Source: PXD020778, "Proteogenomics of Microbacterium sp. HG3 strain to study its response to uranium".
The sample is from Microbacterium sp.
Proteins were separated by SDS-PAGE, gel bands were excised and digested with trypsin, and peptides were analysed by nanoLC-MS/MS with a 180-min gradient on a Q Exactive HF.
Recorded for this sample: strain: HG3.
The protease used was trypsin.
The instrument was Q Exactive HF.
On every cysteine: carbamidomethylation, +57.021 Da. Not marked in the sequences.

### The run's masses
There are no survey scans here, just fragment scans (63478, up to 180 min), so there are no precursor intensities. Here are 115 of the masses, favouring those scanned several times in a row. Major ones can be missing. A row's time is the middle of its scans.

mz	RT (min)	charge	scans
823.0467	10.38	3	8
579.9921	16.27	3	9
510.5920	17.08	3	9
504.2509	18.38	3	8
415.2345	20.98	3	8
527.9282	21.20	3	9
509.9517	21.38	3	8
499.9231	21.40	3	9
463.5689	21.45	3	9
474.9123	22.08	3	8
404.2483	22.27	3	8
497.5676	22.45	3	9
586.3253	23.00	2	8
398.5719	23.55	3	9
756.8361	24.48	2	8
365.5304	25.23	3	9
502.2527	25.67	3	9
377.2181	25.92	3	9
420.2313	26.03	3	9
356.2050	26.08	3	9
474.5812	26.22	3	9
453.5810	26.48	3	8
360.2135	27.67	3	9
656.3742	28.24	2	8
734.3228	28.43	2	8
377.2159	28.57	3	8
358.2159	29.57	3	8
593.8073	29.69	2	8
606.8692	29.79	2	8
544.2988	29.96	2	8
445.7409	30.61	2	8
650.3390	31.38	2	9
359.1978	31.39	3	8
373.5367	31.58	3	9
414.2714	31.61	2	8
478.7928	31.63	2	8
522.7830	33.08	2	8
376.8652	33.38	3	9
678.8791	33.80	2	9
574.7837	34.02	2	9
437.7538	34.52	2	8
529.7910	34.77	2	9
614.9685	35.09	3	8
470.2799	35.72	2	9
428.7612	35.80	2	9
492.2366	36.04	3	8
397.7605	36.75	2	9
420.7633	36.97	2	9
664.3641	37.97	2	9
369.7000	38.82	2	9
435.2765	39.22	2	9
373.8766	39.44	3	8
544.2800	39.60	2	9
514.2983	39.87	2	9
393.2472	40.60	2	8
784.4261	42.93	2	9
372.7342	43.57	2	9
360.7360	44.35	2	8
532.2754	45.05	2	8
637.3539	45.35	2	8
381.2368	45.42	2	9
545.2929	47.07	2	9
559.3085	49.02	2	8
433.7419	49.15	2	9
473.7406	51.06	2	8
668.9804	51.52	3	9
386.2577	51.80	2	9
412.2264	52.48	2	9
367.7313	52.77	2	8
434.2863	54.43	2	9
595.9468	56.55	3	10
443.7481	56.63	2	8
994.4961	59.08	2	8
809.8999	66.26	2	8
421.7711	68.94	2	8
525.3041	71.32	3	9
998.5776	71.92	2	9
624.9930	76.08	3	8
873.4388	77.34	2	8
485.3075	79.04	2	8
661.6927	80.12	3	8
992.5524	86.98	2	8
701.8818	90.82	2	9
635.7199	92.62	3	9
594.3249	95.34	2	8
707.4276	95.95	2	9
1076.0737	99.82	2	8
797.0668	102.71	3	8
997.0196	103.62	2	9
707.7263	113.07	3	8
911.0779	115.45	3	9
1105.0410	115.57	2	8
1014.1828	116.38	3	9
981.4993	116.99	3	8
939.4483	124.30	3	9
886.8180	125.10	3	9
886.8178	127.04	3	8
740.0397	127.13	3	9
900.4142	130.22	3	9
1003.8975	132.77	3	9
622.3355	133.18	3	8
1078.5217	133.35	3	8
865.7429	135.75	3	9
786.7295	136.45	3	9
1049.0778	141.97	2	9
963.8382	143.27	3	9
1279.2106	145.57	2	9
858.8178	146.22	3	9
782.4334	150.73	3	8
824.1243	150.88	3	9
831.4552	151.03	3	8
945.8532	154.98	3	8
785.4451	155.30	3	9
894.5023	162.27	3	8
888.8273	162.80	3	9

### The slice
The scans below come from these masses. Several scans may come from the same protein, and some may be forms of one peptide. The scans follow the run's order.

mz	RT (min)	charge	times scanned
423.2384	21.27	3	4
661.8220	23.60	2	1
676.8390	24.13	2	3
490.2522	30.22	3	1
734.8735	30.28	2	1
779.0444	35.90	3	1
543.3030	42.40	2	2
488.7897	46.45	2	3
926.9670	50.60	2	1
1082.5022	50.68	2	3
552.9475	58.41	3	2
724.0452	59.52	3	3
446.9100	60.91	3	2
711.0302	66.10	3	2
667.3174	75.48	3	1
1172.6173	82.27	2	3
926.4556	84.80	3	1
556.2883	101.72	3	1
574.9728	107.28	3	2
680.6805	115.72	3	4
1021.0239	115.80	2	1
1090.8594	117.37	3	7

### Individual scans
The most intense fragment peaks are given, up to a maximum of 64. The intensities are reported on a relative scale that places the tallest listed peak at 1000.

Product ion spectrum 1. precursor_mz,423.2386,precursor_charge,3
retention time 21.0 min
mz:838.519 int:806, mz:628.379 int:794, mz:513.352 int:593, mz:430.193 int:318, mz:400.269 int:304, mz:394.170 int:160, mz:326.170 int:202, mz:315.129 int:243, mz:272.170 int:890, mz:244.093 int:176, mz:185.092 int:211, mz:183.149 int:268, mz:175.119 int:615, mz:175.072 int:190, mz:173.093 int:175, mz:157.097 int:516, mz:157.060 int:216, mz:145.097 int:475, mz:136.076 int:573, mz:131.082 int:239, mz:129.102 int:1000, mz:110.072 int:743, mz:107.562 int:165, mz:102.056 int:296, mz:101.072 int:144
Peak assignments: 175.12 y(1) +R, 272.17 y(2) +P, 400.27 y(3) +K, 513.35 y(4) +I, 628.38 y(5) +D, 838.52 y(7) +PI, 185.09 b(2) +PS, 430.19 b(5) +SSA, 157.10 a(2), 157.06 int. SS-H2O, 175.07 int. SS, 326.17 int. PID
Candidates, best first:
#1 PSSSAPIDIKPR - very strong, 99%

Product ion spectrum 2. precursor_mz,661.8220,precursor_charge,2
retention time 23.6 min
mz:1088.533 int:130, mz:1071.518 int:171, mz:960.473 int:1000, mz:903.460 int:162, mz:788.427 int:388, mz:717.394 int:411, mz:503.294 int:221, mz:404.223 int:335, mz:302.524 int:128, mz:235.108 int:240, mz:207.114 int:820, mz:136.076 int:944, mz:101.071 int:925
Peak assignments: 404.22 y(4), 503.29 y(5) +V, 717.39 y(7) +DV, 788.43 y(8) +A, 903.46 y(9) +D, 960.47 y(10) +G, 1088.53 y(11) +Q, 235.11 b(2) +YA, 1071.52 y(11)-NH3, 207.11 a(2), 101.07 Q immonium, 136.08 Y immonium
Candidates, best first:
#1 YAQGDADVVAASR - very strong, 99%

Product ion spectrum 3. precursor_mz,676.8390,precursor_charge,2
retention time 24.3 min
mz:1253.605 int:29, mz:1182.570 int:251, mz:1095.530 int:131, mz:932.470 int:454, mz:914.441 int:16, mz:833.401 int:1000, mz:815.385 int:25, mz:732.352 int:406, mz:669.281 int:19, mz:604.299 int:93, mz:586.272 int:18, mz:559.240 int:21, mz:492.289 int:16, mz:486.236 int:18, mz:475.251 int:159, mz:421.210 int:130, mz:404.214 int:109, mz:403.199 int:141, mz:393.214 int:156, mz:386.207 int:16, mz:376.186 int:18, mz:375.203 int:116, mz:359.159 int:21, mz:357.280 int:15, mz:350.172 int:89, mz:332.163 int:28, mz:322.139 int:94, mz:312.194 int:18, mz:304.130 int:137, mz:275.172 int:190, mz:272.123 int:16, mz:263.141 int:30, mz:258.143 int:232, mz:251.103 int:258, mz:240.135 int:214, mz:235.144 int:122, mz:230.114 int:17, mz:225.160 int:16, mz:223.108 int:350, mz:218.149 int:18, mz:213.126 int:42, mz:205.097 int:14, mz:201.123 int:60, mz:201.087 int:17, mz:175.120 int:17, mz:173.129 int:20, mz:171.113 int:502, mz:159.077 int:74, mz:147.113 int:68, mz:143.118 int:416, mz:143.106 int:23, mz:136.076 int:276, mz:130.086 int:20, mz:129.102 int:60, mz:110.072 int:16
Peak assignments: 147.11 y(1) +K, 218.15 y(2) +A, 275.17 y(3) +G, 404.21 y(4) +E, 475.25 y(5) +A, 604.30 y(6) +E, 732.35 y(8) +GA, 833.40 y(9) +T, 932.47 y(10) +V, 1095.53 y(11) +Y, 1182.57 y(12) +S, 1253.61 y(13) +A, 171.11 b(2) +VA, 258.14 b(3) +S, 421.21 b(4) +Y, 129.10 y(1)-H2O, 130.09 y(1)-NH3, 201.12 y(2)-NH3, 386.21 y(4)-H2O, 815.39 y(9)-H2O, 240.14 b(3)-H2O, 403.20 b(4)-H2O, 143.12 a(2), 393.21 a(4), 159.08 int. AS, 201.09 int. AE, 223.11 int. SY-CO, 230.11 int. TGA, 235.14 int. YV-CO, 251.10 int. SY, 263.14 int. YV, 272.12 int. AEA, 304.13 int. ASY-H2O, 322.14 int. ASY, 332.16 int. SYV-H2O, 350.17 int. SYV, 359.16 int. TGAE, 136.08 Y immonium
Candidates, best first:
#1 VASYVTGAEAEGAK - very strong, 99%

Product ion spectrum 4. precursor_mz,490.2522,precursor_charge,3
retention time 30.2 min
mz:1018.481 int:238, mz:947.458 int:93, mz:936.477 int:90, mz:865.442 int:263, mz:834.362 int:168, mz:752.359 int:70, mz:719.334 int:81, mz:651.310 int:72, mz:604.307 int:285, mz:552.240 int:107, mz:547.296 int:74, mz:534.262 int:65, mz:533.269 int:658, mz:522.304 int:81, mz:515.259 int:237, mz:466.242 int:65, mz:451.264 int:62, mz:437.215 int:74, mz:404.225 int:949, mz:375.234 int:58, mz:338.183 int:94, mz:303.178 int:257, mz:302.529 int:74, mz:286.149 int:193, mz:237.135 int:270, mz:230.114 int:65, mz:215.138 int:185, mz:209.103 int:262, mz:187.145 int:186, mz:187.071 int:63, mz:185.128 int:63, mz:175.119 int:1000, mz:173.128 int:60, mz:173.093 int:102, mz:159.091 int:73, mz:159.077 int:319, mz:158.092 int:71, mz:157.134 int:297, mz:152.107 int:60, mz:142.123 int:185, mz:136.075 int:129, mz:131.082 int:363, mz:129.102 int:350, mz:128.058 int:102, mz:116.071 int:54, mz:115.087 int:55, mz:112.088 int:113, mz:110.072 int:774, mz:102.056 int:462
Peak assignments: 175.12 y(1) +R, 303.18 y(2) +Q, 404.23 y(3) +T, 533.27 y(4) +E, 604.31 y(5) +A, 719.33 y(6) +D, 834.36 y(7) +D, 1018.48 y(9) +AL, 215.14 b(2) +LT, 451.26 b(4) +VH, 522.30 b(5) +A, 865.44 b(8) +LDD, 936.48 b(9) +A, 158.09 y(1)-NH3, 286.15 y(2)-NH3, 515.26 y(4)-H2O, 187.15 a(2), 157.13 int. AL-CO, 159.08 int. DA-CO, 185.13 int. AL, 187.07 int. DA, 209.10 int. HA, 230.11 int. TQ, 237.14 int. VH, 338.18 int. TVH, 437.22 int. HALD, 102.06 E immonium, 110.07 H immonium, 112.09 R-NH3 immonium
Candidates, best first:
#1 LTVHALDDAETQR - very strong, 99%

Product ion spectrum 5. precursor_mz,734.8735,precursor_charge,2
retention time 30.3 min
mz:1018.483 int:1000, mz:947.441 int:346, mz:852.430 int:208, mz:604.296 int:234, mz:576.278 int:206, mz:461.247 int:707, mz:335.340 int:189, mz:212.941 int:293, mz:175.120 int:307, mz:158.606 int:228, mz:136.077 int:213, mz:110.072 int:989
The same neutral mass as scan 4, at another charge and at about the same time. Shared peaks include that scan's y(1), y(5) and y(9).
Peak assignments: 175.12 y(1) +R, 604.30 y(5), 947.44 y(8) +LDD, 1018.48 y(9) +A, 110.07 H immonium
Candidates, best first:
#1 LTVHALDDAETQR - strong, 90%

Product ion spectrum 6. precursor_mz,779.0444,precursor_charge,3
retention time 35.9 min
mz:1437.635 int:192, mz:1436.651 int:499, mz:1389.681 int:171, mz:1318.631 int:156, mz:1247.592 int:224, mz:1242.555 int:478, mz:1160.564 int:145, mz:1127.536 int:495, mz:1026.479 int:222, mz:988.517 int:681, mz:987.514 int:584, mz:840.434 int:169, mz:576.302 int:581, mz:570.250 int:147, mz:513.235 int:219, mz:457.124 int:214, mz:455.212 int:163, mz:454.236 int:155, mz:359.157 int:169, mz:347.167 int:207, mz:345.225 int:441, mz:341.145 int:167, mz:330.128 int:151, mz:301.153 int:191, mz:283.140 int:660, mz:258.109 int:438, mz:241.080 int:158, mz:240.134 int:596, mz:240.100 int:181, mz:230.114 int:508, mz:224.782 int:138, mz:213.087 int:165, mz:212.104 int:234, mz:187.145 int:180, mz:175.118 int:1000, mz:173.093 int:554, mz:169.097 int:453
Peak assignments: 175.12 y(1) +R, 347.17 y(3) +GD, 576.30 y(5) +TK, 840.43 y(7) +YT, 1026.48 y(9) +GE, 1127.54 y(10) +T, 1242.56 y(11) +D, 1436.65 y(13) +GH, 173.09 b(2) +AT, 301.15 b(3) +Q, 283.14 b(3)-H2O, 513.24 b(5)-H2O, 212.10 int. TQ-H2O, 230.11 int. TQ, 240.10 int. QE-H2O, 258.11 int. QE, 341.15 int. TQE-H2O, 359.16 int. TQE
Candidates, best first:
#1 ATQETIAALGHDTGEYTTKGDR - strong, 90%

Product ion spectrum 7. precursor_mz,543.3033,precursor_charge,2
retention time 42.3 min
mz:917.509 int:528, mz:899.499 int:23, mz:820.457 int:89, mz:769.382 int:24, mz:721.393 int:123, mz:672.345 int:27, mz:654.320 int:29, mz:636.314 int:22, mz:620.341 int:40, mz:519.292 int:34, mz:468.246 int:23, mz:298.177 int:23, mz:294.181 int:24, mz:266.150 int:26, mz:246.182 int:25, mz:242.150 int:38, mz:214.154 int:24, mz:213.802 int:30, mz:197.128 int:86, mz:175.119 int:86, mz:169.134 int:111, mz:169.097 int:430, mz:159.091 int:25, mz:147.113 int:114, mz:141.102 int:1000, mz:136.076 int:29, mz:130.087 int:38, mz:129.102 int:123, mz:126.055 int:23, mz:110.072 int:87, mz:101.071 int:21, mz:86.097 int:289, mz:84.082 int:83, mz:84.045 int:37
Peak assignments: 147.11 y(1) +K, 246.18 y(2) +V, 519.29 y(4) +SW, 620.34 y(5) +T, 721.39 y(6) +T, 820.46 y(7) +V, 917.51 y(8) +P, 169.10 b(2) +AP, 266.15 b(3) +P, 129.10 y(1)-H2O, 130.09 y(1)-NH3, 899.50 y(8)-H2O, 141.10 a(2), 169.13 int. PV-CO, 197.13 int. PV, 294.18 int. PPV, 298.18 int. PVT, 84.08 K-NH3 immonium, 159.09 W immonium
Candidates, best first:
#1 APPVTTSWVK - very strong, 99%

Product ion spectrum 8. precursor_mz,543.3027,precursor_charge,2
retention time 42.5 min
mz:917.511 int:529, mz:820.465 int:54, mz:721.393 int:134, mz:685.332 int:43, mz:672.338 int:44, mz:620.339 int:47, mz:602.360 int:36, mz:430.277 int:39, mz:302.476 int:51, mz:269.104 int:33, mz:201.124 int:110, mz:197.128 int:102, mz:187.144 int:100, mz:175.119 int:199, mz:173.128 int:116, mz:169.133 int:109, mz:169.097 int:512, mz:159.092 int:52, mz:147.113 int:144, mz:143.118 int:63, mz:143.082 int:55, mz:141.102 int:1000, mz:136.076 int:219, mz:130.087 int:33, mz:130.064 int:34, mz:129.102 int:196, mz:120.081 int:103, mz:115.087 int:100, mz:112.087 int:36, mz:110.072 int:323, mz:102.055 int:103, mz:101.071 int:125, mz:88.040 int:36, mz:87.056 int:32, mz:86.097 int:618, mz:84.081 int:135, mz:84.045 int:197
The same precursor as scan 7 and at about the same time. Shared peaks include scan 7's b(2), y(1), y(5), y(6), y(7) and y(8).
Peak assignments: 147.11 y(1) +K, 620.34 y(5), 721.39 y(6) +T, 820.47 y(7) +V, 917.51 y(8) +P, 169.10 b(2) +AP, 129.10 y(1)-H2O, 130.09 y(1)-NH3, 141.10 a(2), 169.13 int. PV-CO, 173.13 int. VT-CO, 197.13 int. PV, 201.12 int. VT, 672.34 int. PVTTSW, 84.08 K-NH3 immonium, 159.09 W immonium
Candidates, best first:
#1 APPVTTSWVK - very strong, 99%

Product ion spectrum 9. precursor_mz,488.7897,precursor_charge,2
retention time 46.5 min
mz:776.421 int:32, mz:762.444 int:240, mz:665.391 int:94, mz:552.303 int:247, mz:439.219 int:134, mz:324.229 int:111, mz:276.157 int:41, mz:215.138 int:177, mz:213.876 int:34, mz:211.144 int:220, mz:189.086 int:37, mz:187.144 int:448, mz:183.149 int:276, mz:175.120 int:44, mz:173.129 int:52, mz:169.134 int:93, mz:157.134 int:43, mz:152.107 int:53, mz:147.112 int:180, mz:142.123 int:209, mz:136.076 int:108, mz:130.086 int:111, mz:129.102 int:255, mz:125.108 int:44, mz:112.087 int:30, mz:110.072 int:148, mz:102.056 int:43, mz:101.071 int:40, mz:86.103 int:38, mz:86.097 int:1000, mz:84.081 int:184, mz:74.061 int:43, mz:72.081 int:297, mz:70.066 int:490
Peak assignments: 147.11 y(1) +K, 276.16 y(2) +E, 439.22 y(3) +Y, 552.30 y(4) +L, 665.39 y(5) +I, 762.44 y(6) +P, 215.14 b(2) +LT, 129.10 y(1)-H2O, 130.09 y(1)-NH3, 187.14 a(2), 183.15 int. PI-CO, 211.14 int. PI, 324.23 int. PIL, 70.07 P immonium, 74.06 T immonium, 84.08 K-NH3 immonium, 86.10 L/I immonium, 102.06 E immonium, 136.08 Y immonium
Candidates, best first:
#1 LTPILYEK - very strong, 99%

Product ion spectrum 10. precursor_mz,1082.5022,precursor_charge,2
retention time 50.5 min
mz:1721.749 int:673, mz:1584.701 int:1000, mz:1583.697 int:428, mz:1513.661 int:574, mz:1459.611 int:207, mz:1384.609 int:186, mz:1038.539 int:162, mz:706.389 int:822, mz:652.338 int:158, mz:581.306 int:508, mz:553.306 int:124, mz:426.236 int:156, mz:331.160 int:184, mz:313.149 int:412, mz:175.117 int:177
Peak assignments: 175.12 y(1) +R, 706.39 y(6), 1038.54 y(9) +FGQ, 1583.70 y(14), 331.16 b(4), 581.31 b(6) +LH, 652.34 b(7) +A, 313.15 b(4)-H2O, 426.24 b(5)-H2O, 553.31 a(6)
Candidates, best first:
#1 SAATLHAEDDDFGQPGTLYR - strong, 90%

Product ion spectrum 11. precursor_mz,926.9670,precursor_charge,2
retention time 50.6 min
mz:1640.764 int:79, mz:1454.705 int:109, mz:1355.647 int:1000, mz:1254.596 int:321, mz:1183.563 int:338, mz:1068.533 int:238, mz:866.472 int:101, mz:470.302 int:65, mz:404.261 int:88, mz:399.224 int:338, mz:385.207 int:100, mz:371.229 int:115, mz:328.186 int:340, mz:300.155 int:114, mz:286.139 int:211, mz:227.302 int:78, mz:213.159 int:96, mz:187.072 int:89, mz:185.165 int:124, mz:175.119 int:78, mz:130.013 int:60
Peak assignments: 175.12 y(1) +R, 404.26 y(3) +KT, 866.47 y(7), 1068.53 y(9) +SD, 1183.56 y(10) +D, 1254.60 y(11) +A, 1355.65 y(12) +T, 1454.71 y(13) +V, 1640.76 y(15) +DA, 213.16 b(2) +VL, 328.19 b(3) +D, 399.22 b(4) +A, 185.17 a(2), 371.23 a(4), 187.07 int. DA, 286.14 int. DAV, 300.16 int. LDA
Candidates, best first:
#1 VLDAVTADSDVTFDKTR - very strong, 99%

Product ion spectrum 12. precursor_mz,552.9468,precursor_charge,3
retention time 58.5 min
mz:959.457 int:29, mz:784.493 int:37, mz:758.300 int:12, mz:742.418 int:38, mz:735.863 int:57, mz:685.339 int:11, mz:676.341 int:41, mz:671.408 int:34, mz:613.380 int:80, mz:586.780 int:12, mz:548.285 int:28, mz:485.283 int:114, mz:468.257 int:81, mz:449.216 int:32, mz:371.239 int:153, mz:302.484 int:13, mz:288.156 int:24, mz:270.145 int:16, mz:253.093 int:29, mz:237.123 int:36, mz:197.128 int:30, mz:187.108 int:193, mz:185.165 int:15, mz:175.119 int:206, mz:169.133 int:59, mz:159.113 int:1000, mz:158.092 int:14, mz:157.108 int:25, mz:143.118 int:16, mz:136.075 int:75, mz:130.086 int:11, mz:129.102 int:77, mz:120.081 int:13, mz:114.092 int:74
Peak assignments: none
Candidates, best first: unidentified
Seems to contain ions of: HDPVVQPVLGSGPILK, charge 3, m/z 552.65; its peaks: 253.09 b(2), 449.22 b(4), 548.29 b(5), 671.41 y(7), 676.34 b(6), 784.49 y(8)

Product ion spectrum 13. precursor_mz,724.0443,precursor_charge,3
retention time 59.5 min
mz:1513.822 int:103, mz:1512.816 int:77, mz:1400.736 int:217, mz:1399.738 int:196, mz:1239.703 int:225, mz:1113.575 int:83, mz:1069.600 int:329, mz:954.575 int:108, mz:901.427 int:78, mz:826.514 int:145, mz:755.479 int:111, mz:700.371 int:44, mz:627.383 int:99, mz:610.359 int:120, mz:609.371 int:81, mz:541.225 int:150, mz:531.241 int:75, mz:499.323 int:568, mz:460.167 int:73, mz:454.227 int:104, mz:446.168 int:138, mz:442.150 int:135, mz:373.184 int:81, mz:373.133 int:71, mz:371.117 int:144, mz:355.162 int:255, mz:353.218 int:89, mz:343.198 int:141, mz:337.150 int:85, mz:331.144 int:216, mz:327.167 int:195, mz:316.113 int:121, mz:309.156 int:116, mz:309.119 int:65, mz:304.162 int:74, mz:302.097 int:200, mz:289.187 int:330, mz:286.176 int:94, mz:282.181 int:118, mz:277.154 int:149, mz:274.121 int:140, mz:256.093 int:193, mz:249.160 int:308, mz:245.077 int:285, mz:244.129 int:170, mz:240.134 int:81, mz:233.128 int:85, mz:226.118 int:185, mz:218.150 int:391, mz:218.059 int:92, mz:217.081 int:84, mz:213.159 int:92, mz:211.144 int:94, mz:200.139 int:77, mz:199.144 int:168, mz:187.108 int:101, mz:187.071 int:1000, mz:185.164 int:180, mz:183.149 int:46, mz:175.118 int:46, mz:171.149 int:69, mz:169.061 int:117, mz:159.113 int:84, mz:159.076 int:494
Peak assignments: 218.15 y(2) +AK, 289.19 y(3) +A, 499.32 y(5) +PL, 627.38 y(6) +Q, 755.48 y(7) +K, 826.51 y(8) +A, 954.58 y(9) +Q, 1069.60 y(10) +D, 1239.70 y(12) +GI, 1399.74 y(13) +C, 700.37 y(13) 2+, 1512.82 y(14) +I, 187.07 b(2) +AD, 316.11 b(3) +E, 373.13 b(4) +G, 460.17 b(5) +S, 200.14 y(2)-H2O, 610.36 y(6)-NH3, 169.06 b(2)-H2O, 541.23 b(6)-H2O, 159.08 a(2), 159.11 int. SV-CO, 171.15 int. VV-CO, 183.15 int. PL-CO, 185.16 int. VI-CO, 187.11 int. SV, 199.14 int. VV, 211.14 int. PL, 213.16 int. VI, 217.08 int. DE-CO, 218.06 int. CG, 226.12 int. QP, 244.13 int. GSV, 245.08 int. DE, 274.12 int. IC, 282.18 int. PLA, 286.18 int. SVV, 302.10 int. DEG, 331.14 int. ICG, 343.20 int. GSVV, 353.22 int. PLAA, 446.17 int. CGID, 1400.74 y(13) iso1, 1513.82 y(14) iso1
Candidates, best first:
#1 ADEGSVVICGIDQAKQPLAAK - very strong, 99%

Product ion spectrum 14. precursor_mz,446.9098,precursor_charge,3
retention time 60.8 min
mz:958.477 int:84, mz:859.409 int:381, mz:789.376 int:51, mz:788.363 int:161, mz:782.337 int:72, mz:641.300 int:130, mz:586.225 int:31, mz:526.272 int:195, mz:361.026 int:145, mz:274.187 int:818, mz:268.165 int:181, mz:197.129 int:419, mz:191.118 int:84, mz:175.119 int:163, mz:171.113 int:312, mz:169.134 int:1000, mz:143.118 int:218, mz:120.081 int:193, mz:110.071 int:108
Peak assignments: 175.12 y(1) +R, 274.19 y(2) +V, 526.27 y(4) +HD, 641.30 y(5) +D, 788.36 y(6) +F, 859.41 y(7) +A, 958.48 y(8) +V, 171.11 b(2) +LG, 143.12 a(2), 169.13 int. PV-CO, 197.13 int. PV, 268.17 int. GLP, 110.07 H immonium, 120.08 F immonium
Candidates, best first:
#1 LGLPVAFDHDVR - very strong, 99%

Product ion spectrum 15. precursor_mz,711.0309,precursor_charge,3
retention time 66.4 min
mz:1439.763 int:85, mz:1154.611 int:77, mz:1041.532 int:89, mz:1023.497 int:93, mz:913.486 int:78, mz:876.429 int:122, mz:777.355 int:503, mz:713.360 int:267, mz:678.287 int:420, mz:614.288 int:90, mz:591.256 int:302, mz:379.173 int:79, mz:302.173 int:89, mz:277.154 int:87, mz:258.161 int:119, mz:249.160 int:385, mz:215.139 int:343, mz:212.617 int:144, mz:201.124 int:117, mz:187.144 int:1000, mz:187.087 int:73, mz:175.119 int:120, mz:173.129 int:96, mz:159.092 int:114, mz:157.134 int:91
Peak assignments: 175.12 y(1) +R, 379.17 y(3) +M[Oxidation]G, 591.26 y(5) +PD, 678.29 y(6) +S, 777.36 y(7) +V, 876.43 y(8) +V, 215.14 b(2) +TL, 302.17 b(3) +S, 1041.53 b(9), 1154.61 b(10) +L, 614.29 y(6)-CH4SO, 713.36 y(7)-CH4SO, 1023.50 b(9)-H2O, 187.14 a(2), 173.13 int. LS-CO, 201.12 int. LS
Candidates, best first:
#1 TLSPEDREILTVVSPDM[Oxidation]GR - very strong, 99%

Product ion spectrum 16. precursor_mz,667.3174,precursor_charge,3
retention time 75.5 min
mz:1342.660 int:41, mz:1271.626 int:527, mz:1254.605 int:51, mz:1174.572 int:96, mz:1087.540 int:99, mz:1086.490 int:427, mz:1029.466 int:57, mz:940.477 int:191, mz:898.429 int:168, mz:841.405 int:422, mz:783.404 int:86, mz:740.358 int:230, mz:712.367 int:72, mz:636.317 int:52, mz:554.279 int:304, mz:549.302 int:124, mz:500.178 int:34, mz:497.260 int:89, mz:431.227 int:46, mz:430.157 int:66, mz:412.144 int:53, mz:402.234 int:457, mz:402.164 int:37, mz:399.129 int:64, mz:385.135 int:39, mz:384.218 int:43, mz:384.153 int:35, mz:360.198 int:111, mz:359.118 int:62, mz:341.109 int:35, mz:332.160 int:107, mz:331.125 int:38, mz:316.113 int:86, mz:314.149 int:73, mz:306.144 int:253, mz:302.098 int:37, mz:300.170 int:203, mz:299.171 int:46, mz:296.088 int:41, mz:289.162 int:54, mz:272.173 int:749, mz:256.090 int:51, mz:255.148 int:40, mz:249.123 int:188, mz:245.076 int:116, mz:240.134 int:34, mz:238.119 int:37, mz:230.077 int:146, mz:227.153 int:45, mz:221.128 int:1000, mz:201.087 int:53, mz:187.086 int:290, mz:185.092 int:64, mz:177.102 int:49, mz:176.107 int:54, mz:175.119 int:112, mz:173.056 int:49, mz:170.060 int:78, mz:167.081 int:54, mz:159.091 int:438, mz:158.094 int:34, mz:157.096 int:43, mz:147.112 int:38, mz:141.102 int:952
Peak assignments: 175.12 y(1) +R, 289.16 y(2) +N, 360.20 y(3) +A, 497.26 y(4) +H, 554.28 y(5) +G, 740.36 y(6) +W, 841.41 y(7) +T, 940.48 y(8) +V, 1087.54 y(9) +F, 1174.57 y(10) +S, 1271.63 y(11) +P, 636.32 y(11) 2+, 1342.66 y(12) +A, 300.17 b(2) +LW, 158.09 y(1)-NH3, 1254.61 y(11)-NH3, 272.17 a(2), 230.08 int. GGD, 302.10 int. GDE, 314.15 int. PSF-H2O, 316.11 int. DEA, 332.16 int. PSF, 359.12 int. GGDE, 431.23 int. PSFV, 159.09 W immonium
Candidates, best first:
#1 LWGGDEAPSFVTWGHANR - very strong, 98%
Further peaks fit a co-eluting peptide: TFGMDAYFPSAK, charge 2, m/z 667.81; its peaks: 147.11 y(1), 249.12 b(2), 306.14 b(3), 402.23 y(4), 549.30 y(5), 712.37 y(6), 783.40 y(7), 898.43 y(8), 1029.47 y(9), 1086.49 y(10)

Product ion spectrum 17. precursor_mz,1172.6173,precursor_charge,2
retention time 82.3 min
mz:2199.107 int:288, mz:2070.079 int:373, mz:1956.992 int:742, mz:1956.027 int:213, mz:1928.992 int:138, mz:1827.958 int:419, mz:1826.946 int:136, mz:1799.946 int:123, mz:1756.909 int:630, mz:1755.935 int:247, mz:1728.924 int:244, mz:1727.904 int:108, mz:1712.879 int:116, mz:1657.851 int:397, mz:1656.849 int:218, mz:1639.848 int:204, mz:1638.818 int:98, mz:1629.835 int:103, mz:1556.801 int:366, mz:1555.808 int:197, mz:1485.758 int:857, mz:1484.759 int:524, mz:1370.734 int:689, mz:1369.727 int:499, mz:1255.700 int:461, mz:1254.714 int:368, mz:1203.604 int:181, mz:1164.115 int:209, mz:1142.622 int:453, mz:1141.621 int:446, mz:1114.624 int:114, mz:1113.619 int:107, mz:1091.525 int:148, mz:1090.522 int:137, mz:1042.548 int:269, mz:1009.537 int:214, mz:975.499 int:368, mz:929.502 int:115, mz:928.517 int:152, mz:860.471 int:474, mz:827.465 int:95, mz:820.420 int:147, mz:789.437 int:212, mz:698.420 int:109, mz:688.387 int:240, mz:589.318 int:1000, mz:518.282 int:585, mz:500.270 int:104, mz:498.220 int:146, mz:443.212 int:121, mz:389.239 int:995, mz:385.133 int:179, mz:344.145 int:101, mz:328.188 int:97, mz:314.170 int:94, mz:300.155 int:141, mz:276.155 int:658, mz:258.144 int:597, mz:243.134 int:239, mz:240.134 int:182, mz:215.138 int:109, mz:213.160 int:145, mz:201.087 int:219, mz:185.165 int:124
Peak assignments: 276.16 y(2) +EK, 389.24 y(3) +L, 518.28 y(4) +E, 589.32 y(5) +A, 688.39 y(6) +V, 789.44 y(7) +T, 860.47 y(8) +A, 975.50 y(9) +D, 1090.52 y(10) +D, 1203.60 y(11) +L, 213.16 b(2) +VL, 328.19 b(3) +D, 698.42 b(6) +TLR, 827.47 b(7) +E, 928.52 b(8) +T, 1042.55 b(9) +N, 1141.62 b(10) +V, 1254.71 b(11) +L, 1369.73 b(12) +D, 1484.76 b(13) +D, 1555.81 b(14) +A, 1656.85 b(15) +T, 1755.94 b(16) +V, 1826.95 b(17) +A, 1956.03 b(18) +E, 258.14 y(2)-H2O, 500.27 y(4)-H2O, 1638.82 b(15)-H2O, 820.42 b(15)-NH3 2+, 185.17 a(2), 1113.62 a(10), 1164.12 prec-NH3 2+, 201.09 int. AE, 215.14 int. TL, 243.13 int. EL, 300.16 int. VAE, 314.17 int. AEL, 344.15 int. LDD, 443.21 int. VLDD, 1091.53 y(10) iso1, 1114.62 a(10) iso1, 1142.62 b(10) iso1, 1370.73 b(12) iso1, 1485.76 b(13) iso1, 1556.80 b(14) iso1, 1657.85 b(15) iso1
Candidates, best first:
#1 VLDTLRETNVLDDATVAELEK - very strong, 98%

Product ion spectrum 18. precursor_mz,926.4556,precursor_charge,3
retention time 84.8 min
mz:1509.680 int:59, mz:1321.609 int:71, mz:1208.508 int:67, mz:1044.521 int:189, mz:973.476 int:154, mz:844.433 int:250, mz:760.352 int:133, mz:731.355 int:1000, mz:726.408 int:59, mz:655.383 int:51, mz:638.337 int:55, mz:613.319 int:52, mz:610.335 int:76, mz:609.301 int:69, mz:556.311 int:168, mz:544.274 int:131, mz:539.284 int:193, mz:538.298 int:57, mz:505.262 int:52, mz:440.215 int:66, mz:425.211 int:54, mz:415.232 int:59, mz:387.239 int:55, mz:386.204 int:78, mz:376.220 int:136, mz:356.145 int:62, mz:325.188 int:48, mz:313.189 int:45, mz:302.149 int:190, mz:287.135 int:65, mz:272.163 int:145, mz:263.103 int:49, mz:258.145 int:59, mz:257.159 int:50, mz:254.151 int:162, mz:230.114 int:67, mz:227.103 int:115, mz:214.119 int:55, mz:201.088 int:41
Peak assignments: 376.22 y(3) +TQK, 505.26 y(4) +E, 731.36 y(6) +PE, 844.43 y(7) +L, 973.48 y(8) +E, 1044.52 y(9) +A, 272.16 b(3) +GIT, 556.31 b(6) +ANV, 655.38 b(7) +V, 726.41 b(8) +A, 257.16 y(2)-H2O, 258.15 y(2)-NH3, 254.15 b(3)-H2O, 325.19 b(4)-H2O, 440.22 b(5)-NH3, 538.30 b(6)-H2O, 539.28 b(6)-NH3, 201.09 int. AE, 214.12 int. NV, 227.10 int. PE, 230.11 int. TQ, 287.14 int. TAN, 302.15 int. PGF, 313.19 int. NVV, 356.15 int. PEE, 386.20 int. TANV, 415.23 int. PGFI, 544.27 int. PGFIE
Candidates, best first:
#1 GITANVVAPGFIETDM[Oxidation]TAELPEETQK - strong, 90%

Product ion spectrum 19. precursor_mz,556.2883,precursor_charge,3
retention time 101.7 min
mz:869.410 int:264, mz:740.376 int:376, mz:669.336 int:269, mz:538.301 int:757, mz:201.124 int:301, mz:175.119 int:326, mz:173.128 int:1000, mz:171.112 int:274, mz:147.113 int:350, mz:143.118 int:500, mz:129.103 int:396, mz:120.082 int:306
Peak assignments: 175.12 y(1) +R, 538.30 y(4) +SLY, 669.34 y(5) +M, 740.38 y(6) +A, 869.41 y(7) +E, 201.12 b(2) +SL, 173.13 a(2), 143.12 int. LG-CO, 171.11 int. LG
Candidates, best first:
#1 SLAQELGVEAMSLYR - strong, 90%

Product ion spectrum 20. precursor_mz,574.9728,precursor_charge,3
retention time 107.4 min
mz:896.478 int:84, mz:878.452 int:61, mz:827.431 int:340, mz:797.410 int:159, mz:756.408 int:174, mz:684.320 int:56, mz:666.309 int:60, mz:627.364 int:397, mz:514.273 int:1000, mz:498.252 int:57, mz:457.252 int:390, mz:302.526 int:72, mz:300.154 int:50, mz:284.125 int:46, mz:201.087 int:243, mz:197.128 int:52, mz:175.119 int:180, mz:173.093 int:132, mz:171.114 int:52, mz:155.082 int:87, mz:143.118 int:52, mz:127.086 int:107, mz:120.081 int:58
Peak assignments: 175.12 y(1) +R, 457.25 y(4) +PNA, 514.27 y(5) +G, 627.36 y(6) +L, 756.41 y(7) +E, 827.43 y(8) +A, 155.08 b(2) +GP, 284.13 b(3) +E, 498.25 b(5) +TL, 684.32 b(7) +AD, 797.41 b(8) +L, 896.48 b(9) +V, 666.31 b(7)-H2O, 878.45 b(9)-H2O, 127.09 a(2), 143.12 int. VA-CO, 171.11 int. VA, 173.09 int. AE-CO, 201.09 int. AE, 300.15 int. LAD
Candidates, best first:
#1 GPETLADLVAELGPNAR - very strong, 99%

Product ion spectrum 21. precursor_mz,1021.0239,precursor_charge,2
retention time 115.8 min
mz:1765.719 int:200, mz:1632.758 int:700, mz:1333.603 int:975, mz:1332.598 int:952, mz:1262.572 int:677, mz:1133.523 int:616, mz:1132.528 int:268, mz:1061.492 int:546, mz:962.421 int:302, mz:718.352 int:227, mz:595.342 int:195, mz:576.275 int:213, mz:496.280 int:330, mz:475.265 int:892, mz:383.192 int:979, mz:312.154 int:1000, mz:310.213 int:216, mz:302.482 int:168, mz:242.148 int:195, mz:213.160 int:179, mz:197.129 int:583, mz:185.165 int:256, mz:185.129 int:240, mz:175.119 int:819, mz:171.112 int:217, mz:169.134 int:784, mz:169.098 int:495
Peak assignments: 175.12 y(1) +R, 576.28 y(6), 718.35 y(8) +AA, 962.42 y(10) +ED, 1061.49 y(11) +V, 1132.53 y(12) +A, 1332.60 y(14) +AE, 213.16 b(2) +IV, 310.21 b(3) +P, 595.34 b(6) +VDA, 185.17 a(2), 312.15 int. PVD, 383.19 int. PVDA, 496.28 int. PVDAI, 1133.52 y(12) iso1, 1333.60 y(14) iso1
Candidates, best first:
#1 IVPVDAIAEAVEDAAGGSAER selected as M+1 - very strong, 99%

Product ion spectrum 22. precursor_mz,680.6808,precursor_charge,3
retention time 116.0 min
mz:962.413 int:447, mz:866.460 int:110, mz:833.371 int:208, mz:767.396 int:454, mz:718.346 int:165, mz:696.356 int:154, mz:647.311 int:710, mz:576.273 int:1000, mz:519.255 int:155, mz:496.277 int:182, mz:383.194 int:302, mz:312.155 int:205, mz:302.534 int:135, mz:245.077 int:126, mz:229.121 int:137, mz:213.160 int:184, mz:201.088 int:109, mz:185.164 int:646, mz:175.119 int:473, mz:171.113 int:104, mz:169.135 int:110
Peak assignments: 175.12 y(1) +R, 519.26 y(5), 576.27 y(6) +G, 647.31 y(7) +A, 718.35 y(8) +A, 833.37 y(9) +D, 962.41 y(10) +E, 213.16 b(2) +IV, 185.16 a(2), 171.11 int. AV, 201.09 int. AE, 245.08 int. ED, 312.16 int. PVD, 383.19 int. PVDA, 496.28 int. PVDAI
Candidates, best first:
#1 IVPVDAIAEAVEDAAGGSAER - strong, 90%

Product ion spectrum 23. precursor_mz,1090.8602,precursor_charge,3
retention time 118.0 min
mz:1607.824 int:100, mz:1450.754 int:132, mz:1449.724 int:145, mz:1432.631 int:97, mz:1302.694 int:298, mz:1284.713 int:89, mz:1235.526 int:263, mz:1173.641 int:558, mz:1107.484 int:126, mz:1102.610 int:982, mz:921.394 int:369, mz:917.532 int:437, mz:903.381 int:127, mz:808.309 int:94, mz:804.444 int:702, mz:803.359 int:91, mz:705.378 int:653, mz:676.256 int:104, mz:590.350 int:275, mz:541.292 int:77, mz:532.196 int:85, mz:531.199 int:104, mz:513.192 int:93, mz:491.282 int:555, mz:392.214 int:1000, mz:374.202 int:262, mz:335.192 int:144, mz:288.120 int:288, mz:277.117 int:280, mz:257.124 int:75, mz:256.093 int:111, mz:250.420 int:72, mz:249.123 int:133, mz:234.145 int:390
Peak assignments: 234.15 y(2) +SK, 335.19 y(3) +T, 392.21 y(4) +G, 491.28 y(5) +V, 590.35 y(6) +V, 705.38 y(7) +D, 804.44 y(8) +V, 917.53 y(9) +L, 1102.61 y(11) +GQ, 1173.64 y(12) +A, 1302.69 y(13) +E, 1607.82 y(16) +GTF, 288.12 b(3) +TAD, 531.20 b(6) +AGD, 808.31 b(8) +YN, 921.39 b(9) +L, 1235.53 b(12) +GQE, 374.20 y(4)-H2O, 513.19 b(6)-H2O, 676.26 b(7)-H2O, 903.38 b(9)-H2O, 1432.63 b(14)-NH3, 249.12 int. TF, 257.12 int. AGQ, 277.12 int. FE
Candidates, best first:
#1 TADAGDYNLGQELTVDGTFEAGQLVDVVGTSK - very strong, 99%

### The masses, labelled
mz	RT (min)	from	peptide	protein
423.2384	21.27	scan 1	PSSSAPIDIKPR	-
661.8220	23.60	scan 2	YAQGDADVVAASR	-
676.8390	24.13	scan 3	VASYVTGAEAEGAK	-
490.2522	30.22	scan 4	LTVHALDDAETQR	-
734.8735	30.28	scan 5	LTVHALDDAETQR	-
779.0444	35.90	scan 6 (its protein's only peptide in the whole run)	ATQETIAALGHDTGEYTTKGDR	flgN (rests on one peptide)
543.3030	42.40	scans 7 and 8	APPVTTSWVK	-
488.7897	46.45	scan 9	LTPILYEK	-
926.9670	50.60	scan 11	VLDAVTADSDVTFDKTR	-
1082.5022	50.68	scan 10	SAATLHAEDDDFGQPGTLYR	-
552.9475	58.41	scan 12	not assigned	-
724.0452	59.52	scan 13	ADEGSVVICGIDQAKQPLAAK	-
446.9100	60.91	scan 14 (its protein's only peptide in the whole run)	LGLPVAFDHDVR	glk (rests on one peptide)
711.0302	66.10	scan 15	TLSPEDREILTVVSPDM[Oxidation]GR	-
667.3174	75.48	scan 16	LWGGDEAPSFVTWGHANR	-
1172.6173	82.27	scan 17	VLDTLRETNVLDDATVAELEK	-
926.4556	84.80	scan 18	GITANVVAPGFIETDM[Oxidation]TAELPEETQK	Beta-ketoacyl-ACP reductase (A0ACD4BAD6)
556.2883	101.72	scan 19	SLAQELGVEAMSLYR	-
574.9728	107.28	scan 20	GPETLADLVAELGPNAR	-
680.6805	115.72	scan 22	IVPVDAIAEAVEDAAGGSAER	-
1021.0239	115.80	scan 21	IVPVDAIAEAVEDAAGGSAER selected as M+1	-
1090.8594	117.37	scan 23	TADAGDYNLGQELTVDGTFEAGQLVDVVGTSK	-